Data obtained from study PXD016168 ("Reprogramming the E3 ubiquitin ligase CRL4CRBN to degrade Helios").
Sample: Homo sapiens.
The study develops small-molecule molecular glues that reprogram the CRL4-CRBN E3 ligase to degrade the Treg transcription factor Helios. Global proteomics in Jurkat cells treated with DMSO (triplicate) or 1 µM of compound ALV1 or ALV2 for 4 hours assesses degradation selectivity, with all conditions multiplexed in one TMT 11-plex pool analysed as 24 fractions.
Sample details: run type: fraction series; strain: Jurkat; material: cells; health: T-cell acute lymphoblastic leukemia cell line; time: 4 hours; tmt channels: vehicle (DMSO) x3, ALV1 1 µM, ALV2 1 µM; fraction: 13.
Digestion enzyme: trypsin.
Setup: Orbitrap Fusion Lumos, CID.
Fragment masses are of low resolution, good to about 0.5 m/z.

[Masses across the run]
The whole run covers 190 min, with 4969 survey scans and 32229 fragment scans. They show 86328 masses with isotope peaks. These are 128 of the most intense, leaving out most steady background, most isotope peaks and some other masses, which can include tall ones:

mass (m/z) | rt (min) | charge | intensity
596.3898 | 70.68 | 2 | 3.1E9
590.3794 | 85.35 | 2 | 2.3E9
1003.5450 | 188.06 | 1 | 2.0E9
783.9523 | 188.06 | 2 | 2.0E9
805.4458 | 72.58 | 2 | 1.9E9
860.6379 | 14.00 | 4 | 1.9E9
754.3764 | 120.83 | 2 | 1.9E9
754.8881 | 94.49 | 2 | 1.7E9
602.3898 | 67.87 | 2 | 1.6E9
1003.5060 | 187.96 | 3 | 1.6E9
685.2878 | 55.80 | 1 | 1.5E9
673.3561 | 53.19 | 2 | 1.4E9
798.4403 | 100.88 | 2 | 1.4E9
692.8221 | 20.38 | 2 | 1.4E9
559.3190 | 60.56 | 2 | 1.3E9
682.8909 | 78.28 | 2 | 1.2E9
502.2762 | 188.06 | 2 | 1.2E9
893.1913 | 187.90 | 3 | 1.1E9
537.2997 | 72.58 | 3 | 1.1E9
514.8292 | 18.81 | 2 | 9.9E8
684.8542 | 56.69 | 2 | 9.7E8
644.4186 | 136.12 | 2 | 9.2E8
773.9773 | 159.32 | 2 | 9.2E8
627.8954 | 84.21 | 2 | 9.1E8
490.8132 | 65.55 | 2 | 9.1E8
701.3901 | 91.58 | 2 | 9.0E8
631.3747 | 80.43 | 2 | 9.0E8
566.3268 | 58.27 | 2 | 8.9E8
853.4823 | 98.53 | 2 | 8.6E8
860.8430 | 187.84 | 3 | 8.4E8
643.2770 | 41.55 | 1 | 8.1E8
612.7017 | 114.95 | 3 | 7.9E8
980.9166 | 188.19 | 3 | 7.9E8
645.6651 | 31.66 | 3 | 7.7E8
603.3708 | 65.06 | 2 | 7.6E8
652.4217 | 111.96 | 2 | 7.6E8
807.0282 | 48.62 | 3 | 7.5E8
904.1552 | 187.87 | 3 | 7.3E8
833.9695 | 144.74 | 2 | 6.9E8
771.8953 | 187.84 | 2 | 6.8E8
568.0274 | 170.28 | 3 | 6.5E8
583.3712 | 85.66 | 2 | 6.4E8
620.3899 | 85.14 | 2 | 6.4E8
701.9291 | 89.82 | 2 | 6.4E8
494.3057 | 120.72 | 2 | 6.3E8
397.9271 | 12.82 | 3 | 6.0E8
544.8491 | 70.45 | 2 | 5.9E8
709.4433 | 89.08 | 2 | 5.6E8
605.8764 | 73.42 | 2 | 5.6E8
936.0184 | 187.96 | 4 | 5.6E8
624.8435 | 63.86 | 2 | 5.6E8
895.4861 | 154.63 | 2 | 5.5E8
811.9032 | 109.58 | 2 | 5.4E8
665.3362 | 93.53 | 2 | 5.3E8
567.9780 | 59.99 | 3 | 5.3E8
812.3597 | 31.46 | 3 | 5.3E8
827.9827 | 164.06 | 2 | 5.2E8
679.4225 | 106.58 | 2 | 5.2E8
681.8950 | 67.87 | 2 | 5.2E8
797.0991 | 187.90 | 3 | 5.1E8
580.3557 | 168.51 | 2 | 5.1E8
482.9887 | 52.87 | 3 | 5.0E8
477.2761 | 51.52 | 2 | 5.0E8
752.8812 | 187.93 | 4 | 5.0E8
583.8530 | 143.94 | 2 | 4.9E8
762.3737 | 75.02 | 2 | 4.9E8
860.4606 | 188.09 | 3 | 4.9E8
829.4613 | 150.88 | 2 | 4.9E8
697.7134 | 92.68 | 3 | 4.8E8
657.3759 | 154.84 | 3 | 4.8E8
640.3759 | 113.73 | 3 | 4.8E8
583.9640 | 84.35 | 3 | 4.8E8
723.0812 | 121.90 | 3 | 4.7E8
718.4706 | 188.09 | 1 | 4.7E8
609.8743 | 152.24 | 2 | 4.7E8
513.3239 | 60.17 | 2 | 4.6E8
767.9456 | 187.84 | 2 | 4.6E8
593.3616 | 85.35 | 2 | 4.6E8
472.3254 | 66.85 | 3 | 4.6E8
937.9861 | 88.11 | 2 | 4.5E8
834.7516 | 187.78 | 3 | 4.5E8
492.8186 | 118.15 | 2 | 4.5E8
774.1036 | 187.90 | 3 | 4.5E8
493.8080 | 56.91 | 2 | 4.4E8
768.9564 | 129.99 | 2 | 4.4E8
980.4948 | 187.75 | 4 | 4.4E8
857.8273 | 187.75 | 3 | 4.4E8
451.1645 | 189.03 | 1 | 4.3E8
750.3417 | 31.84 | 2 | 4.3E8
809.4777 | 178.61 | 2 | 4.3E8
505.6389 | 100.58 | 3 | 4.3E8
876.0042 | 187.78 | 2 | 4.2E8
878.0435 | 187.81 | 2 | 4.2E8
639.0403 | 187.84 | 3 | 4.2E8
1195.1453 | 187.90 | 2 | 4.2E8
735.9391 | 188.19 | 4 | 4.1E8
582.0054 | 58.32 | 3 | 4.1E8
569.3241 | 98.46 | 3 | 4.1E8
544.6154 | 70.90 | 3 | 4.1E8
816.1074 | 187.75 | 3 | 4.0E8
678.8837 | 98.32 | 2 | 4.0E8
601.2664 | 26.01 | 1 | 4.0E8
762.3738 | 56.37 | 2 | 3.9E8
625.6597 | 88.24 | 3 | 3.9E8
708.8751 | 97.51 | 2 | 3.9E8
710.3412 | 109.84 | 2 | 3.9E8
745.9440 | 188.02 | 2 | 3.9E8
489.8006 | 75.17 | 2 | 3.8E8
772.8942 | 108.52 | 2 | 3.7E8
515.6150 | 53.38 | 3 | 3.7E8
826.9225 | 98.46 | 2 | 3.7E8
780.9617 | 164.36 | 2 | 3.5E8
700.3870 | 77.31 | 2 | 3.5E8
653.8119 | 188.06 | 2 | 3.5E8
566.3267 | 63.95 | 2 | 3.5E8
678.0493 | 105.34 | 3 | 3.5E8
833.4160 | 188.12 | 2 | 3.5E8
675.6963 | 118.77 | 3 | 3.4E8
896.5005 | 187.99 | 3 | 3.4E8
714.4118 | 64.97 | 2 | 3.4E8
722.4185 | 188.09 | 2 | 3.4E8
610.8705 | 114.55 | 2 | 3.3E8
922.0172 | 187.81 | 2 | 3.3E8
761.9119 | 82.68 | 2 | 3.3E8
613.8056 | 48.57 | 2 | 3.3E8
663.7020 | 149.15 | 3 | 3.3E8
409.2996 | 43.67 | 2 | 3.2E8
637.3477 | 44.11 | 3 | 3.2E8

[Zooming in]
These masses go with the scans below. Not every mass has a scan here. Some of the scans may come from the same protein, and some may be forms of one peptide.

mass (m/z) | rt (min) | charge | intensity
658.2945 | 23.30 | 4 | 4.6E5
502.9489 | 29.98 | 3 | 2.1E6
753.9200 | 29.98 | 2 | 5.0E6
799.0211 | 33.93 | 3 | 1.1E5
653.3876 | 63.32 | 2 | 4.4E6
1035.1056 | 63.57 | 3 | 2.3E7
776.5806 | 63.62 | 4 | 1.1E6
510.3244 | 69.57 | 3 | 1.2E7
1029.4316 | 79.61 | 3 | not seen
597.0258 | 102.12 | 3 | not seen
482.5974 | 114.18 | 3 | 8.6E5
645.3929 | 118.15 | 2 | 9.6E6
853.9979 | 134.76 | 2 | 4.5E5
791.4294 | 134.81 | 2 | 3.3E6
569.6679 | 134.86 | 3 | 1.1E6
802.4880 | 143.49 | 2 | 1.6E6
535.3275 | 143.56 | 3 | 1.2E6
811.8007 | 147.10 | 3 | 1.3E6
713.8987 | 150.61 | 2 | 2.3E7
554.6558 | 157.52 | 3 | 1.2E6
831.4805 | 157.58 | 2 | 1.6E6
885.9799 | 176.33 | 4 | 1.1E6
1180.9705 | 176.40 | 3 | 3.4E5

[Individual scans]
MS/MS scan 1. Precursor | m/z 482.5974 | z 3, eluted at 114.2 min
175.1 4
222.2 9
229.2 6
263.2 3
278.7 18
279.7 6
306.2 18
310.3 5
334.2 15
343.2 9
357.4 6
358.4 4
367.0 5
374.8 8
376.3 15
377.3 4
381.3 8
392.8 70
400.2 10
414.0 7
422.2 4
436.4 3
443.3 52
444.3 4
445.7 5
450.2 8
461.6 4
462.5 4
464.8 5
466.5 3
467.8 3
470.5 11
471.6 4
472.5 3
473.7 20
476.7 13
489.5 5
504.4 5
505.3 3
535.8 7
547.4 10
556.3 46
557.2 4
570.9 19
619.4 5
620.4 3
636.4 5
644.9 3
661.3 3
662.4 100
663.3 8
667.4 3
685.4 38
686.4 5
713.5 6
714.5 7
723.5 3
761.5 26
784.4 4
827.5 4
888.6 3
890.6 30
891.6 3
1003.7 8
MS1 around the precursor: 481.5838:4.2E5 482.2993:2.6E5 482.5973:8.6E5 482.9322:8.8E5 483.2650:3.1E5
What it could be: {"(tmt)-VAFDVEIHMR": "99%"}
Labelled peaks: 662.4 -> b4, 392.8 -> y6(2+), 443.3 -> y3, 556.3 -> y4, 685.4 -> y5, 890.6 -> b6, 761.5 -> b5, 570.9 -> b8(2+), 306.2 -> y2, 278.7 -> y4(2+), 334.2 -> y5-H2O(2+), 476.7 -> parent-H2O(3+), 400.2 -> b2, 547.4 -> b3, 343.2 -> y5(2+), 222.2 -> y3(2+), 381.3 -> b5(2+), 663.3 -> b4 isotope, 1003.7 -> b7, 636.4 -> b9(2+), 686.4 -> y5 isotope, 557.2 -> y4 isotope, 444.3 -> y3 isotope, 784.4 -> y6, 175.1 -> y1, 667.4 -> y5-H2O, 891.6 -> b6 isotope

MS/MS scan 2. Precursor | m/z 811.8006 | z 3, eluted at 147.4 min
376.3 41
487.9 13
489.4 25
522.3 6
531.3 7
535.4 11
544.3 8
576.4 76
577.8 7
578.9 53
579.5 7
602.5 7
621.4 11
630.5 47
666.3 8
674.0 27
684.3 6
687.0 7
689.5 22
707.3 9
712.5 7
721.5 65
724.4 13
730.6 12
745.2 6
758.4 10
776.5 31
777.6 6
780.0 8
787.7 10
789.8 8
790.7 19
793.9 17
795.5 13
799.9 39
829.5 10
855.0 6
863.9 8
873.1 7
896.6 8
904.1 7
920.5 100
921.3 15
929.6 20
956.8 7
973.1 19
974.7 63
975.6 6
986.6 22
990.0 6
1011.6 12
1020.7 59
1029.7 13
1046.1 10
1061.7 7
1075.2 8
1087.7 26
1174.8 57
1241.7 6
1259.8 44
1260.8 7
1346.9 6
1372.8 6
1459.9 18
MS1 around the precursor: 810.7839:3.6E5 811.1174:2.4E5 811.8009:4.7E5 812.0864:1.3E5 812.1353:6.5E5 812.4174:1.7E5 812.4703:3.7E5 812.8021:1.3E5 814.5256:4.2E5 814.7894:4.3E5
What it could be: {"(tmt)-TATVSSPLTSPTSPSTLSLK(tmt)": "99%"}
Labelled peaks: 920.5 -> b17-H2O(2+), 576.4 -> y3, 721.5 -> b13-H2O(2+), 974.7 -> y7, 1020.7 -> b19-H2O(2+), 1174.8 -> b10, 578.9 -> b10-H2O(2+), 630.5 -> y10(2+), 1259.8 -> y10, 376.3 -> y1, 776.5 -> b6, 674.0 -> y11(2+), 1087.7 -> b9, 489.4 -> y2, 986.6 -> b8, 689.5 -> y4, 929.6 -> b17(2+), 973.1 -> b18(2+), 790.7 -> y5, 1459.9 -> b13, 1029.7 -> b19(2+), 487.9 -> y7(2+), 724.4 -> y12(2+), 730.6 -> b13(2+), 621.4 -> y10-H2O(2+), 829.5 -> y14(2+), 544.3 -> b9(2+), 602.5 -> b4, 1061.7 -> y8, 687.0 -> b12(2+), 1260.8 -> y10 isotope, 531.3 -> y8(2+), 1372.8 -> b12, 777.6 -> b6 isotope, 975.6 -> y7 isotope, 1346.9 -> y11, 1241.7 -> y10-H2O

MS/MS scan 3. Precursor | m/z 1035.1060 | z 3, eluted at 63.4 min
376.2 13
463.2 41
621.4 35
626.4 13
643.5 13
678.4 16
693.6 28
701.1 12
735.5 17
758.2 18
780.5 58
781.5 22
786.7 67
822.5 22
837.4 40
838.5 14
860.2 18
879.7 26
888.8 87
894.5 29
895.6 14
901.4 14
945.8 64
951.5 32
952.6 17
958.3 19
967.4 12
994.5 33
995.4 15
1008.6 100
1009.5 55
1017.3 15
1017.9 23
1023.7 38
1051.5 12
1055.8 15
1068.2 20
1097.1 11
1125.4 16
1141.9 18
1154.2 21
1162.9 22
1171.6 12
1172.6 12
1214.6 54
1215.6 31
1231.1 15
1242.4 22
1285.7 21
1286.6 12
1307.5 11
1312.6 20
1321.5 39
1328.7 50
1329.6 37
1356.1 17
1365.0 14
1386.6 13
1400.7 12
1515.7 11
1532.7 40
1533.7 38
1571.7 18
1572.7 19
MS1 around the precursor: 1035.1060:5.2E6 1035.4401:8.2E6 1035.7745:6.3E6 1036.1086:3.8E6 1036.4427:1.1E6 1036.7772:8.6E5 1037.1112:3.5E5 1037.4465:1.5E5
What it could be: {"(tmt)-GGGGYGGSGDGYNGFGNDGGYGGGGPGYSGGSR": "99%"}
Labelled peaks: 1008.6 -> y12, 888.8 -> y20(2+), 786.7 -> y18(2+), 945.8 -> y21(2+), 780.5 -> y8, 1009.5 -> y12 isotope, 1214.6 -> b12, 1328.7 -> b13, 463.2 -> y5, 837.4 -> y9, 1532.7 -> b15, 1321.5 -> b28(2+), 1533.7 -> b15 isotope, 1329.6 -> b13 isotope, 621.4 -> b5, 994.5 -> b10, 951.5 -> y11, 1215.6 -> b12 isotope, 894.5 -> y10, 1017.9 -> y22-H2O(2+), 1242.4 -> y28(2+), 822.5 -> b8, 781.5 -> y8 isotope, 1285.7 -> y15, 1068.2 -> b22-H2O(2+), 1572.7 -> y18 isotope, 1571.7 -> y18, 1141.9 -> y25(2+), 860.2 -> y19(2+), 758.2 -> y17(2+), 735.5 -> b7, 952.6 -> y11 isotope, 678.4 -> b6, 1055.8 -> y23(2+), 995.4 -> b10 isotope, 895.6 -> y10 isotope, 838.5 -> y9 isotope, 626.4 -> y6, 643.5 -> y15(2+), 376.2 -> y4, 701.1 -> y16(2+), 1286.6 -> y15 isotope, 1171.6 -> y13, 1400.7 -> y16, 1051.5 -> b11, 1515.7 -> b15-NH3

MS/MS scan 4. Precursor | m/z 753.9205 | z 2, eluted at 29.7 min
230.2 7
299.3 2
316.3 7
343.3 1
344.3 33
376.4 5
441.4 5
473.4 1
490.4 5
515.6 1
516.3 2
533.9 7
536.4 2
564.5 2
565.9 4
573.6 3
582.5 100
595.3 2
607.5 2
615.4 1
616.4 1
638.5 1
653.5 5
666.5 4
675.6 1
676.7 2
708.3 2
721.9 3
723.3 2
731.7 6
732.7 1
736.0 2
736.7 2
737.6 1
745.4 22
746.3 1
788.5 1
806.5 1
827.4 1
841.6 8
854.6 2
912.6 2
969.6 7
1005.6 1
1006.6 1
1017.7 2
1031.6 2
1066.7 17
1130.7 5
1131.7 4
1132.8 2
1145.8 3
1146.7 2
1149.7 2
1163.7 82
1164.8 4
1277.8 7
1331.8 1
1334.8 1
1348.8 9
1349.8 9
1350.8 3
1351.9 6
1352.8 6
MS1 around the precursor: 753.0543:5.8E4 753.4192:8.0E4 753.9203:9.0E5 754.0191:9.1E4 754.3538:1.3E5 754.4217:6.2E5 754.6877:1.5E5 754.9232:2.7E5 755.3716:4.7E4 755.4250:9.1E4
What it could be: {"(tmt)-NPPGASTYNK(tmt)": "99%"}
Labelled peaks: 582.5 -> y9(2+), 1163.7 -> y9, 344.3 -> b1, 745.4 -> parent-H2O(2+), 1066.7 -> y8, 841.6 -> y5, 316.3 -> a1, 969.6 -> y7, 533.9 -> y8(2+), 441.4 -> b2, 490.4 -> y2, 376.4 -> y1, 653.5 -> y3, 666.5 -> b5, 1164.8 -> y9 isotope, 1131.7 -> b9, 1145.8 -> y9-H2O, 1017.7 -> b8, 912.6 -> y6, 854.6 -> b7, 1132.8 -> b9 isotope

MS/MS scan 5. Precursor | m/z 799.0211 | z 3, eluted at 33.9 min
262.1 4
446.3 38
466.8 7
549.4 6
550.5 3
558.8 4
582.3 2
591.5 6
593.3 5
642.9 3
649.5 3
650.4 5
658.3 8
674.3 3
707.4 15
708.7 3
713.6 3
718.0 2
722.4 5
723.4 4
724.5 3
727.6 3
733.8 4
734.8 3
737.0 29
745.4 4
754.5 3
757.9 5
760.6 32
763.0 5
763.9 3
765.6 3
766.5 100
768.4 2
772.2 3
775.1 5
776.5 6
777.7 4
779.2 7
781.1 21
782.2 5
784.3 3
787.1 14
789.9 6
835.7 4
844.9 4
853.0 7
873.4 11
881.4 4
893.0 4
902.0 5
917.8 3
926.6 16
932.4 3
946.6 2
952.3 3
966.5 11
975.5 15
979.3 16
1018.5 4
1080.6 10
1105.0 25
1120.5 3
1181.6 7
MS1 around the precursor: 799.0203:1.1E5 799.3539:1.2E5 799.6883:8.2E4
What it could be: {"(tmt)-TAFGTSSAQTDS(ph)PQGGM(ox)PSSR": "95%"}
Labelled peaks: 766.5 -> parent-H3PO4(3+), 446.3 -> y4, 781.1 -> b13(2+), 926.6 -> b17-H3PO4(2+), 707.4 -> y7, 966.5 -> b17-H2O(2+), 873.4 -> b15(2+), 1080.6 -> b9, 658.3 -> y12(2+), 853.0 -> b16-H3PO4(2+), 1181.6 -> b10, 466.8 -> y9(2+), 776.5 -> b6-H2O, 549.4 -> b3, 722.4 -> y13(2+), 757.9 -> y14(2+), 650.4 -> y6, 902.0 -> b16(2+), 593.3 -> y5, 558.8 -> y11-H3PO4(2+)

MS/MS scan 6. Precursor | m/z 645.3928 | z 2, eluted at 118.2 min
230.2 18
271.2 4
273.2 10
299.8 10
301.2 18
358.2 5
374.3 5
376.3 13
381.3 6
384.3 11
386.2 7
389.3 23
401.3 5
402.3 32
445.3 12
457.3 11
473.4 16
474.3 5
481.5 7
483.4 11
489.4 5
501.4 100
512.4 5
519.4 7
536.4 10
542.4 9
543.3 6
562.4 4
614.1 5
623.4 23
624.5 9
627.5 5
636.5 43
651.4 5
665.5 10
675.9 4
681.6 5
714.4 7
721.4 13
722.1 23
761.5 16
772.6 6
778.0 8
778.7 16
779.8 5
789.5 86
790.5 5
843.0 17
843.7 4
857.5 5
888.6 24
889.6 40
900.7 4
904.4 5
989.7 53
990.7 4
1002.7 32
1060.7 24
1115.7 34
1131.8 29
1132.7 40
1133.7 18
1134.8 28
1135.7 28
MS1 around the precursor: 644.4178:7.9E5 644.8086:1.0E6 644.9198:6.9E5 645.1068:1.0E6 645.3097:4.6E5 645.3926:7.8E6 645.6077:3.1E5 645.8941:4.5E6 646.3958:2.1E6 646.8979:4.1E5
What it could be: {"(tmt)-ATVPYQLLR": "99%"}
Labelled peaks: 501.4 -> b3, 789.5 -> y6, 989.7 -> y8, 636.5 -> parent-H2O(2+), 889.6 -> b6, 1115.7 -> b8, 1002.7 -> b7, 402.3 -> b2, 888.6 -> y7, 301.2 -> b1, 473.4 -> a3, 761.5 -> b5, 483.4 -> b3-H2O, 384.3 -> b2-H2O or y3-NH3, 273.2 -> a1, 772.6 -> y6-NH3, 790.5 -> y6 isotope, 374.3 -> a2, 512.4 -> y4-NH3, 401.3 -> y3, 990.7 -> y8 isotope, 271.2 -> y2-NH3

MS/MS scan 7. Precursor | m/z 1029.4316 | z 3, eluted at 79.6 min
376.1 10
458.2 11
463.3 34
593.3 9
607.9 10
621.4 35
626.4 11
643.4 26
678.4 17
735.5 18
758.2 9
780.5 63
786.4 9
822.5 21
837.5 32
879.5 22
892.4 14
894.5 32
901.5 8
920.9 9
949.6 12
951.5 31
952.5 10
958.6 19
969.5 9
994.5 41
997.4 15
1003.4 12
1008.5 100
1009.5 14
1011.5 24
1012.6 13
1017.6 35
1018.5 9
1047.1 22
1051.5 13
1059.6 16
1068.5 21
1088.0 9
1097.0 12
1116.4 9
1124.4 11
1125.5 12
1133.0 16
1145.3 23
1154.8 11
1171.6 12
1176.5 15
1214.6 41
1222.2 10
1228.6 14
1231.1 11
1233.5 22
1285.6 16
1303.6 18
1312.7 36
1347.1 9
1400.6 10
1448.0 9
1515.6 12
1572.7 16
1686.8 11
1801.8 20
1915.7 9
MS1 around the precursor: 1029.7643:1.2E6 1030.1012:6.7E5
Compared with scan 3, the neutral mass is about 17.02 Da lighter. The peaks in common include scan 3's y10, y11, y12, y13, y15, y15(2+), y17(2+) and y18(2+). Moved by the same mass, divided by the ion's charge: scan 3's b15 to 1515.6, b28(2+) to 1312.7, y23(2+) to 1047.1, y25(2+) to 1133.0, y28(2+) to 1233.5.
What it could be: {"(tmt)-GGGGYGGSGDGYN(-nh3)GFGNDGGYGGGGPGYSGGSR": "65%", "other": "35%"}
Labelled peaks: 1008.5 -> y12, 780.5 -> y8, 994.5 -> b10, 1214.6 -> b12, 1312.7 -> b28(2+), 621.4 -> b5, 463.3 -> y5, 894.5 -> y10, 837.5 -> y9, 951.5 -> y11, 643.4 -> y15(2+), 879.5 -> b9, 1047.1 -> y23(2+), 1233.5 -> y28(2+), 822.5 -> b8, 1068.5 -> b22(2+), 1801.8 -> b18, 958.6 -> b20(2+), 1303.6 -> b28-H2O(2+), 735.5 -> b7, 678.4 -> b6, 1059.6 -> b22-H2O(2+), 1572.7 -> b16, 1133.0 -> y25(2+), 1285.6 -> y15, 1176.5 -> y26(2+), 1228.6 -> y14, 892.4 -> b18-H2O(2+), 1009.5 -> y12 isotope, 1051.5 -> b11, 949.6 -> b20-H2O(2+), 1515.6 -> b15, 1125.5 -> b24(2+), 1171.6 -> y13, 1097.0 -> b23(2+), 458.2 -> b4, 626.4 -> y6, 1686.8 -> b17, 1231.1 -> b27(2+), 1400.6 -> y32(2+) or y16, 1222.2 -> b27-H2O(2+), 952.5 -> y11 isotope, 607.9 -> b12(2+), 376.1 -> y4, 758.2 -> y17(2+), 920.9 -> b19-H2O(2+), 1088.0 -> b23-H2O(2+), 786.4 -> y18(2+), 1347.1 -> b29-H2O(2+), 901.5 -> b18(2+)

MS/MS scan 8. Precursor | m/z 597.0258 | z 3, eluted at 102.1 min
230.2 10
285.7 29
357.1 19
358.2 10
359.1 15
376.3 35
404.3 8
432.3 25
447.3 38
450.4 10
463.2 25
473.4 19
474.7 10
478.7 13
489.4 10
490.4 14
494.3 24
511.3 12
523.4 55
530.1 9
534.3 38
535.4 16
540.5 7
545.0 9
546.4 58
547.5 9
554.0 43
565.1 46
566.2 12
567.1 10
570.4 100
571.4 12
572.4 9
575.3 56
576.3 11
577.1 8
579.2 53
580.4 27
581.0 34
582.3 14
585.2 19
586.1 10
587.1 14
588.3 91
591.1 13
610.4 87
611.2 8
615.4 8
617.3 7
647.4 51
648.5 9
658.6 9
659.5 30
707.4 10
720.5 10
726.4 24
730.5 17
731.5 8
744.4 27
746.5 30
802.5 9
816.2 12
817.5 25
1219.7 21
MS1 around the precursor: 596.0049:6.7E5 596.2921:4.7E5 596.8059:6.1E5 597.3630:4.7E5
What it could be: {"(tmt)-VVDNSPPPALPPK(tmt)": "99%"}
Labelled peaks: 570.4 -> y3, 610.4 -> b10(2+), 523.4 -> y8(2+), 554.0 -> b9(2+), 376.3 -> y1, 285.7 -> y3(2+), 744.4 -> b5, 726.4 -> b5-H2O, 1219.7 -> b10, 473.4 -> y2, 591.1 -> parent-H2O(3+), 571.4 -> y3 isotope, 707.4 -> b12(2+), 474.7 -> y7(2+), 545.0 -> b9-H2O(2+)

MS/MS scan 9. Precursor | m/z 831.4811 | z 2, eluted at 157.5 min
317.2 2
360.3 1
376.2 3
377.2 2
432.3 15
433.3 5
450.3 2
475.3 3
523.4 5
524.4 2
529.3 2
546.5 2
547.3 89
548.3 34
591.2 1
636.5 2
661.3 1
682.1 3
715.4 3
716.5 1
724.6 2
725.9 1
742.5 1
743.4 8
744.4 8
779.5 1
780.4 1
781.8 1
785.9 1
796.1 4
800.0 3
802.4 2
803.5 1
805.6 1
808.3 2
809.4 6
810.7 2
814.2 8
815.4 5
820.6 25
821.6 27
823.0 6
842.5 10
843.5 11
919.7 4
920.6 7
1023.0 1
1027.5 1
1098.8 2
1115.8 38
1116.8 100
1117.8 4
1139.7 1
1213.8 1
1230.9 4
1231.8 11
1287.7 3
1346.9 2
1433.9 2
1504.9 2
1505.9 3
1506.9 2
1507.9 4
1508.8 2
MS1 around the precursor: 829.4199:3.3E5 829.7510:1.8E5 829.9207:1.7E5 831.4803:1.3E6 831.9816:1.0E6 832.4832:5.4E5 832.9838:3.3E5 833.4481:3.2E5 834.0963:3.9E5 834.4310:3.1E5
What it could be: {"(tmt)-SDDPVVPSLFK(tmt)": "99%"}
Labelled peaks: 547.3 -> b3, 1115.8 -> y8, 548.3 -> b3 isotope, 820.6 -> y5, 432.3 -> b2, 842.5 -> b6, 743.4 -> b5, 523.4 -> y2, 433.3 -> b2 isotope, 919.7 -> y6, 1230.9 -> y9, 376.2 -> y1, 715.4 -> a5, 802.4 -> y5-H2O, 529.3 -> b3-H2O, 636.5 -> y3, 524.4 -> y2 isotope, 1139.7 -> b9

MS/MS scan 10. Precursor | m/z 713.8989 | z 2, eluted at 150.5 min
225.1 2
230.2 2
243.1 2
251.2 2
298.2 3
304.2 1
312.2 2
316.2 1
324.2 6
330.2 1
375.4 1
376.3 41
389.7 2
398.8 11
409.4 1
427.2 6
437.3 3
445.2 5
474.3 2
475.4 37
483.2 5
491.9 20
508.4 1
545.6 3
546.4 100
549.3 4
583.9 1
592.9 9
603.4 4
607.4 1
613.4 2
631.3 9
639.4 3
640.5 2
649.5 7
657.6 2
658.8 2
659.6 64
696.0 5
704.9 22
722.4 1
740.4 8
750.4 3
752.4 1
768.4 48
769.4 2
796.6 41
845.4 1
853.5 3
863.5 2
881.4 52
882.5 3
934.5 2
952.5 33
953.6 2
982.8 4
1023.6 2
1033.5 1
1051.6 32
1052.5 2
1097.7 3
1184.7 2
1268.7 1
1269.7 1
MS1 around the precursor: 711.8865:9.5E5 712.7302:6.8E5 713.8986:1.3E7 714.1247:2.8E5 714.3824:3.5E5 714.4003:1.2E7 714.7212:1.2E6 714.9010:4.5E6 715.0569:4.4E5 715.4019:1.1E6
What it could be: {"(ac)-SLSDWHLAVK(tmt)": "99%"}
Labelled peaks: 546.4 -> y3, 659.6 -> y4, 881.4 -> b7, 768.4 -> b6, 796.6 -> y5, 376.3 -> y1, 475.4 -> y2, 952.5 -> b8, 1051.6 -> b9, 704.9 -> parent-H2O(2+), 491.9 -> y6(2+), 398.8 -> y5(2+), 592.9 -> y8(2+), 631.3 -> b5, 740.4 -> a6, 649.5 -> y9(2+), 427.2 -> b4-H2O, 445.2 -> b4, 549.3 -> y7(2+), 982.8 -> y6, 603.4 -> a5, 1097.7 -> y7, 853.5 -> a7, 750.4 -> b6-H2O, 882.5 -> b7 isotope, 863.5 -> b7-H2O, 1023.6 -> a9, 1052.5 -> b9 isotope, 953.6 -> b8 isotope, 769.4 -> b6 isotope

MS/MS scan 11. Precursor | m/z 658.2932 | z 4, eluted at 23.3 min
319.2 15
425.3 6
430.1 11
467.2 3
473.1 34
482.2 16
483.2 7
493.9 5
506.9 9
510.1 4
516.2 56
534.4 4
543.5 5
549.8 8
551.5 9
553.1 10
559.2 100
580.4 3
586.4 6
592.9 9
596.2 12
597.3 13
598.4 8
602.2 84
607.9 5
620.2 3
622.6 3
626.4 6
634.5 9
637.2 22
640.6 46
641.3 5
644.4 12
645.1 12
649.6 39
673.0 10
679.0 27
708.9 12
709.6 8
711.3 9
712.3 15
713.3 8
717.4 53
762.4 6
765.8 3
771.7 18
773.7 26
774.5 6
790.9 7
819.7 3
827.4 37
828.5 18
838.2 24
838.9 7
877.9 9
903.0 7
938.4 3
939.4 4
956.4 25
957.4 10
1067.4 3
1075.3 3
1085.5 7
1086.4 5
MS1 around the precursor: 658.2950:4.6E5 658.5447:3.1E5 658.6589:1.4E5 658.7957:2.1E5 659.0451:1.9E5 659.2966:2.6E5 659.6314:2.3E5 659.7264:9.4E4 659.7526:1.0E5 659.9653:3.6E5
What it could be: {"(tmt)-K(tmt)FN(deam)HDGEEEEEDDDYGSR": "95%"}
Labelled peaks: 559.2 -> b10(3+), 602.2 -> b11(3+), 516.2 -> b9(3+), 717.4 -> b14(3+), 640.6 -> b12(3+), 827.4 -> y7, 679.0 -> b13(3+), 773.7 -> b9(2+), 956.4 -> y8, 838.2 -> b10(2+), 771.7 -> b15(3+), 828.5 -> y7 isotope, 482.2 -> y4, 712.3 -> y6, 319.2 -> y3, 597.3 -> y5, 708.9 -> b8(2+), 644.4 -> b7(2+), 957.4 -> y8 isotope, 551.5 -> b5(2+), 713.3 -> y6 isotope, 1085.5 -> y9, 483.2 -> y4 isotope, 425.3 -> b3(2+), 493.9 -> b4(2+), 607.9 -> y10(2+), 543.5 -> y9(2+), 1086.4 -> y9 isotope, 939.4 -> y8-NH3, 938.4 -> y8-H2O, 1067.4 -> y9-H2O

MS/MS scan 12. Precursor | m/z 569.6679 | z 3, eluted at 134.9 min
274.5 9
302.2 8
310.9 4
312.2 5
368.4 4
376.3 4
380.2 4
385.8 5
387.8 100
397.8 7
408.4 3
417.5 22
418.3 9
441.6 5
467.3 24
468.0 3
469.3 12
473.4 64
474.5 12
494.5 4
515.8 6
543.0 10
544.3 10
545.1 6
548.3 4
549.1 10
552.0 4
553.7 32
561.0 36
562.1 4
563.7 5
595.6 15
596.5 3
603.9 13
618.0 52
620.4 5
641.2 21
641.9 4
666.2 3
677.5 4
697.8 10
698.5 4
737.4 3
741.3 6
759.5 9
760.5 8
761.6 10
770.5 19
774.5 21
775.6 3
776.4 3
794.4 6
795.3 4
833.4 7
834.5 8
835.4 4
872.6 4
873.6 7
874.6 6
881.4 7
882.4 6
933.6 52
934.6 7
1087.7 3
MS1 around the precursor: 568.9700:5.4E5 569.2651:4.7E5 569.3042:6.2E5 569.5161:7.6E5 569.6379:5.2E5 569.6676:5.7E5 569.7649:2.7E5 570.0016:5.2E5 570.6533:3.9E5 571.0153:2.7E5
What it could be: {"(tmt)-TTGAPIYPGFPK(tmt)": "99%"}
Labelled peaks: 387.8 -> y5(2+), 473.4 -> y2, 618.0 -> b10(2+), 933.6 -> b7, 467.3 -> b7(2+), 774.5 -> y5, 770.5 -> b6, 474.5 -> y2 isotope, 469.3 -> y6(2+), 544.3 -> b9(2+), 934.6 -> b7 isotope, 620.4 -> y3, 385.8 -> b6(2+), 677.5 -> y4, 376.3 -> y1, 1087.7 -> b9, 775.6 -> y5 isotope

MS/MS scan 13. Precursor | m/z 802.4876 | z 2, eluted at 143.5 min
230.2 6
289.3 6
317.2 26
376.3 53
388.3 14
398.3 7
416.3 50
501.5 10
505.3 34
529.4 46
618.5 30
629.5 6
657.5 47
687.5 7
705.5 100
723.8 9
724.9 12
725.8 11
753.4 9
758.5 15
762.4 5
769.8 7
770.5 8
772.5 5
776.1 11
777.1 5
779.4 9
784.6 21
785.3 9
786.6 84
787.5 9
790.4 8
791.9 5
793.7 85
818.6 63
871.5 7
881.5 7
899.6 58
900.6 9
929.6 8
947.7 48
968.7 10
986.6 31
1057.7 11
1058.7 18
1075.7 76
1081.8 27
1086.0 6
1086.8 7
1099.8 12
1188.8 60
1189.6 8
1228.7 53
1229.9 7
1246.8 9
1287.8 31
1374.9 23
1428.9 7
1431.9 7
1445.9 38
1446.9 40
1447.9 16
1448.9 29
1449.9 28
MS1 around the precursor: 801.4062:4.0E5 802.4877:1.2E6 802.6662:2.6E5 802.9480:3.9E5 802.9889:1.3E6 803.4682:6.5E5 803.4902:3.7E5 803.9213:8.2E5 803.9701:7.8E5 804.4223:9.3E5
What it could be: {"(tmt)-SVIQEISLEK(tmt)": "99%"}
Labelled peaks: 705.5 -> y4, 793.7 -> parent-H2O(2+), 786.6 -> b5, 1075.7 -> y7, 818.6 -> y5, 1188.8 -> y8, 899.6 -> b6, 376.3 -> y1, 1228.7 -> b9, 416.3 -> b2, 947.7 -> y6, 657.5 -> b4, 529.4 -> b3, 505.3 -> y2, 986.6 -> b7, 1287.8 -> y9, 618.5 -> y3, 1081.8 -> b8-H2O, 317.2 -> b1, 1058.7 -> y7-NH3, 758.5 -> a5, 388.3 -> a2, 1099.8 -> b8, 1057.7 -> y7-H2O, 501.5 -> a3, 968.7 -> b7-H2O, 900.6 -> b6 isotope, 787.5 -> b5 isotope, 929.6 -> y6-H2O, 1189.6 -> y8 isotope, 398.3 -> b2-H2O, 687.5 -> y4-H2O, 1229.9 -> b9 isotope, 881.5 -> b6-H2O, 871.5 -> a6, 289.3 -> a1, 629.5 -> a4

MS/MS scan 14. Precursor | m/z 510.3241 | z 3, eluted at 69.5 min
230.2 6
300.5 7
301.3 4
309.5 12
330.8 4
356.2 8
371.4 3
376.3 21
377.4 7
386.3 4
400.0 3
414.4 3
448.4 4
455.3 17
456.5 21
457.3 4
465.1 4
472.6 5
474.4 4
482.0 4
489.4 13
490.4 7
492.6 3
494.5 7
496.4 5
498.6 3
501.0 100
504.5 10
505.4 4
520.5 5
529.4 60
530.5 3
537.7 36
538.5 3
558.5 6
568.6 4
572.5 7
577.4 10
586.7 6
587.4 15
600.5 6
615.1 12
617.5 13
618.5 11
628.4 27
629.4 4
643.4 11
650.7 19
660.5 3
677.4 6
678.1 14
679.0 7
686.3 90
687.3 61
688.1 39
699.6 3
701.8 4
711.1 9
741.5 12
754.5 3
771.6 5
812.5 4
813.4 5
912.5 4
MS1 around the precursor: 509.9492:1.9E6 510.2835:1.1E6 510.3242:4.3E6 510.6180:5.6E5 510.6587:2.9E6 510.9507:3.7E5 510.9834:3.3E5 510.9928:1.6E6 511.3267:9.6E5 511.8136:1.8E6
What it could be: {"(tmt)-RQLDGLAGLK(tmt)": "75%", "other": "25%"}
Labelled peaks: 529.4 -> y3-NH3, 376.3 -> y1, 617.5 -> y4, 489.4 -> y2, 309.5 -> y4(2+), 504.5 -> parent-H2O(3+), 577.4 -> b9(2+), 377.4 -> y1 isotope, 572.5 -> y9(2+), 496.4 -> b2-H2O, 912.5 -> b6, 386.3 -> b1, 530.5 -> y3-NH3 isotope

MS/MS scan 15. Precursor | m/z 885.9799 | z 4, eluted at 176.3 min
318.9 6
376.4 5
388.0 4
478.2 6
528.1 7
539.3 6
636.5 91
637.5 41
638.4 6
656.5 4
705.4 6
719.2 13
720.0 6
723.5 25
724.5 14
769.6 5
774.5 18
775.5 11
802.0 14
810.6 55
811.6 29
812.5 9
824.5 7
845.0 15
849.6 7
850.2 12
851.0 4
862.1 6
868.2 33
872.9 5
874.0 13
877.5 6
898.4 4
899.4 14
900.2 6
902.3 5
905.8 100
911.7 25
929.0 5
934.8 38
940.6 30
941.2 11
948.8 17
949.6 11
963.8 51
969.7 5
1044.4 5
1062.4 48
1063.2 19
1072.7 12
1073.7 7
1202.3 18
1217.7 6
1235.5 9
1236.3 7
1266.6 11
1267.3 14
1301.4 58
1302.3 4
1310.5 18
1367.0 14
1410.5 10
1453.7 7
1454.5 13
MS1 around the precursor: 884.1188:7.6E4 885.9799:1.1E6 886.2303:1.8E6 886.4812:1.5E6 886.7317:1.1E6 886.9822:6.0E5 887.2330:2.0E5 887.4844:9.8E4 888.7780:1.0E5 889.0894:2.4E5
What it could be: {"(tmt)-LQQGLESSPATINEVVQVHAAESISSPYK(tmt)": "90%"}
Labelled peaks: 636.5 -> y3, 810.6 -> y5, 1062.4 -> b18(2+), 637.5 -> y3 isotope, 811.6 -> y5 isotope, 723.5 -> y4, 948.8 -> b16(2+), 724.5 -> y4 isotope, 899.4 -> b15(2+), 1072.7 -> b8, 1266.6 -> b22(2+), 1235.5 -> y21(2+), 1073.7 -> b8 isotope, 849.6 -> b14(2+), 539.3 -> y2, 318.9 -> y3(2+), 705.4 -> y4-H2O, 376.4 -> y1, 769.6 -> b5, 872.9 -> y14(2+), 1044.4 -> y17(2+), 898.4 -> b6, 656.5 -> b4

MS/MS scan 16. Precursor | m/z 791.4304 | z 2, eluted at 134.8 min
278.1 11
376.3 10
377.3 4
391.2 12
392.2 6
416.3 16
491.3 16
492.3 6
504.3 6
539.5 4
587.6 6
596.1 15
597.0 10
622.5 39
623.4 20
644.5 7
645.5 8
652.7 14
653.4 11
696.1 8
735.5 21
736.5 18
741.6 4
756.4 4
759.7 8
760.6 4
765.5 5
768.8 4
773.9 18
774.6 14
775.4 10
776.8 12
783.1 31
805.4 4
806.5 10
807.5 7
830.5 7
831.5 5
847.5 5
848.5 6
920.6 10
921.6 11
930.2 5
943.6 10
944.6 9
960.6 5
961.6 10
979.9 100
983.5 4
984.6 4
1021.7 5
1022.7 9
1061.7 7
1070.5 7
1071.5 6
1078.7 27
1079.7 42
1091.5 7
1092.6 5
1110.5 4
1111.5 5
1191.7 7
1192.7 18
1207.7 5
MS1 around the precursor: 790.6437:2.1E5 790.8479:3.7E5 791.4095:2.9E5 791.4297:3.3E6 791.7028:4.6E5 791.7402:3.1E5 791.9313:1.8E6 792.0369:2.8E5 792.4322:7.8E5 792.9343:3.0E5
What it could be: {"YNILGTNAIMDK(tmt)": "99%"}
Labelled peaks: 622.5 -> y3, 1078.7 -> y8, 735.5 -> y4, 623.4 -> y3 isotope, 491.3 -> y2, 391.2 -> b3, 278.1 -> b2, 806.5 -> y5, 943.6 -> b9-NH3, 920.6 -> y6, 376.3 -> y1, 645.5 -> b6-NH3, 830.5 -> b8-NH3, 1061.7 -> y8-NH3, 1191.7 -> y9, 1091.5 -> b10, 644.5 -> b6-H2O, 492.3 -> y2 isotope, 504.3 -> b4, 1021.7 -> y7, 960.6 -> b9, 847.5 -> b8, 1092.6 -> b10 isotope, 831.5 -> b8-NH3 isotope

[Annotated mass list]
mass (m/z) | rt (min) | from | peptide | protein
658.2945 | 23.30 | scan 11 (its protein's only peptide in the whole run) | (tmt)-K(tmt)FN(deam)HDGEEEEEDDDYGSR | ZC3H14 (rests on one peptide)
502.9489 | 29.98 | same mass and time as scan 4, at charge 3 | (tmt)-NPPGASTYNK(tmt) | HNRNPUL1
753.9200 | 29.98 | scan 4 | (tmt)-NPPGASTYNK(tmt) | HNRNPUL1
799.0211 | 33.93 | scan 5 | (tmt)-TAFGTSSAQTDS(ph)PQGGM(ox)PSSR | ZNF217
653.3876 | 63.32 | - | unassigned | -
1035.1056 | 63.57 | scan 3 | (tmt)-GGGGYGGSGDGYNGFGNDGGYGGGGPGYSGGSR | HNRNPA1
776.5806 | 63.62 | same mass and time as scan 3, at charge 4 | (tmt)-GGGGYGGSGDGYNGFGNDGGYGGGGPGYSGGSR | HNRNPA1
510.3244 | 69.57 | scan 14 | (tmt)-RQLDGLAGLK(tmt) (uncertain) | DOT1L, if the peptide is right
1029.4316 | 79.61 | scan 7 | (tmt)-GGGGYGGSGDGYN(-nh3)GFGNDGGYGGGGPGYSGGSR (uncertain) | HNRNPA1, if the peptide is right
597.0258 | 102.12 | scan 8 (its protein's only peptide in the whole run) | (tmt)-VVDNSPPPALPPK(tmt) | RAPGEF1 (rests on one peptide)
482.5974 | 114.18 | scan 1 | (tmt)-VAFDVEIHMR | ZNF217
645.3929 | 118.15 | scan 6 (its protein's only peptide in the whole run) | (tmt)-ATVPYQLLR | GLCCI1 (rests on one peptide)
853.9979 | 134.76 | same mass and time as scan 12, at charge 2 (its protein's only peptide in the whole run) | (tmt)-TTGAPIYPGFPK(tmt) | RNF8 (rests on one peptide)
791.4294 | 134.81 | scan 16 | YNILGTNAIMDK(tmt) | HNRNPUL1
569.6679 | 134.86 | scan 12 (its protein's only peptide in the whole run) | (tmt)-TTGAPIYPGFPK(tmt) | RNF8 (rests on one peptide)
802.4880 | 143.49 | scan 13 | (tmt)-SVIQEISLEK(tmt) | DDX60L
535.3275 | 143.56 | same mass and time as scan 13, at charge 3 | (tmt)-SVIQEISLEK(tmt) | DDX60L
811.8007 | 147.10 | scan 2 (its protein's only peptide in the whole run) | (tmt)-TATVSSPLTSPTSPSTLSLK(tmt) | BIN2 (rests on one peptide)
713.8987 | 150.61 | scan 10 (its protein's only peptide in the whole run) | (ac)-SLSDWHLAVK(tmt) | UBL7 (rests on one peptide)
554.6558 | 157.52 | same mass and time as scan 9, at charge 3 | (tmt)-SDDPVVPSLFK(tmt) | DDX60L
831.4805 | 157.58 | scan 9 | (tmt)-SDDPVVPSLFK(tmt) | DDX60L
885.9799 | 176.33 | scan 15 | (tmt)-LQQGLESSPATINEVVQVHAAESISSPYK(tmt) | ZNF217
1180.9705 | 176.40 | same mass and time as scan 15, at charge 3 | (tmt)-LQQGLESSPATINEVVQVHAAESISSPYK(tmt) | ZNF217

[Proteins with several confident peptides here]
- Scans 1, 5 and 15: 3 peptides of Zinc finger protein 217 (ZNF217, O75362). These scans cover residues 139-148, 188-216 and 242-262 of its 1048 residues.
- Scans 4 and 16: 2 peptides of Heterogeneous nuclear ribonucleoprotein U-like protein 1 (HNRNPUL1, Q9BUJ2). These scans cover residues 450-461 and 722-731 of its 856 residues.
- Scans 9 and 13: 2 peptides of Probable ATP-dependent RNA helicase DDX60-like (DDX60L, Q5H9U9). These scans cover residues 428-437 and 467-477 of its 1706 residues.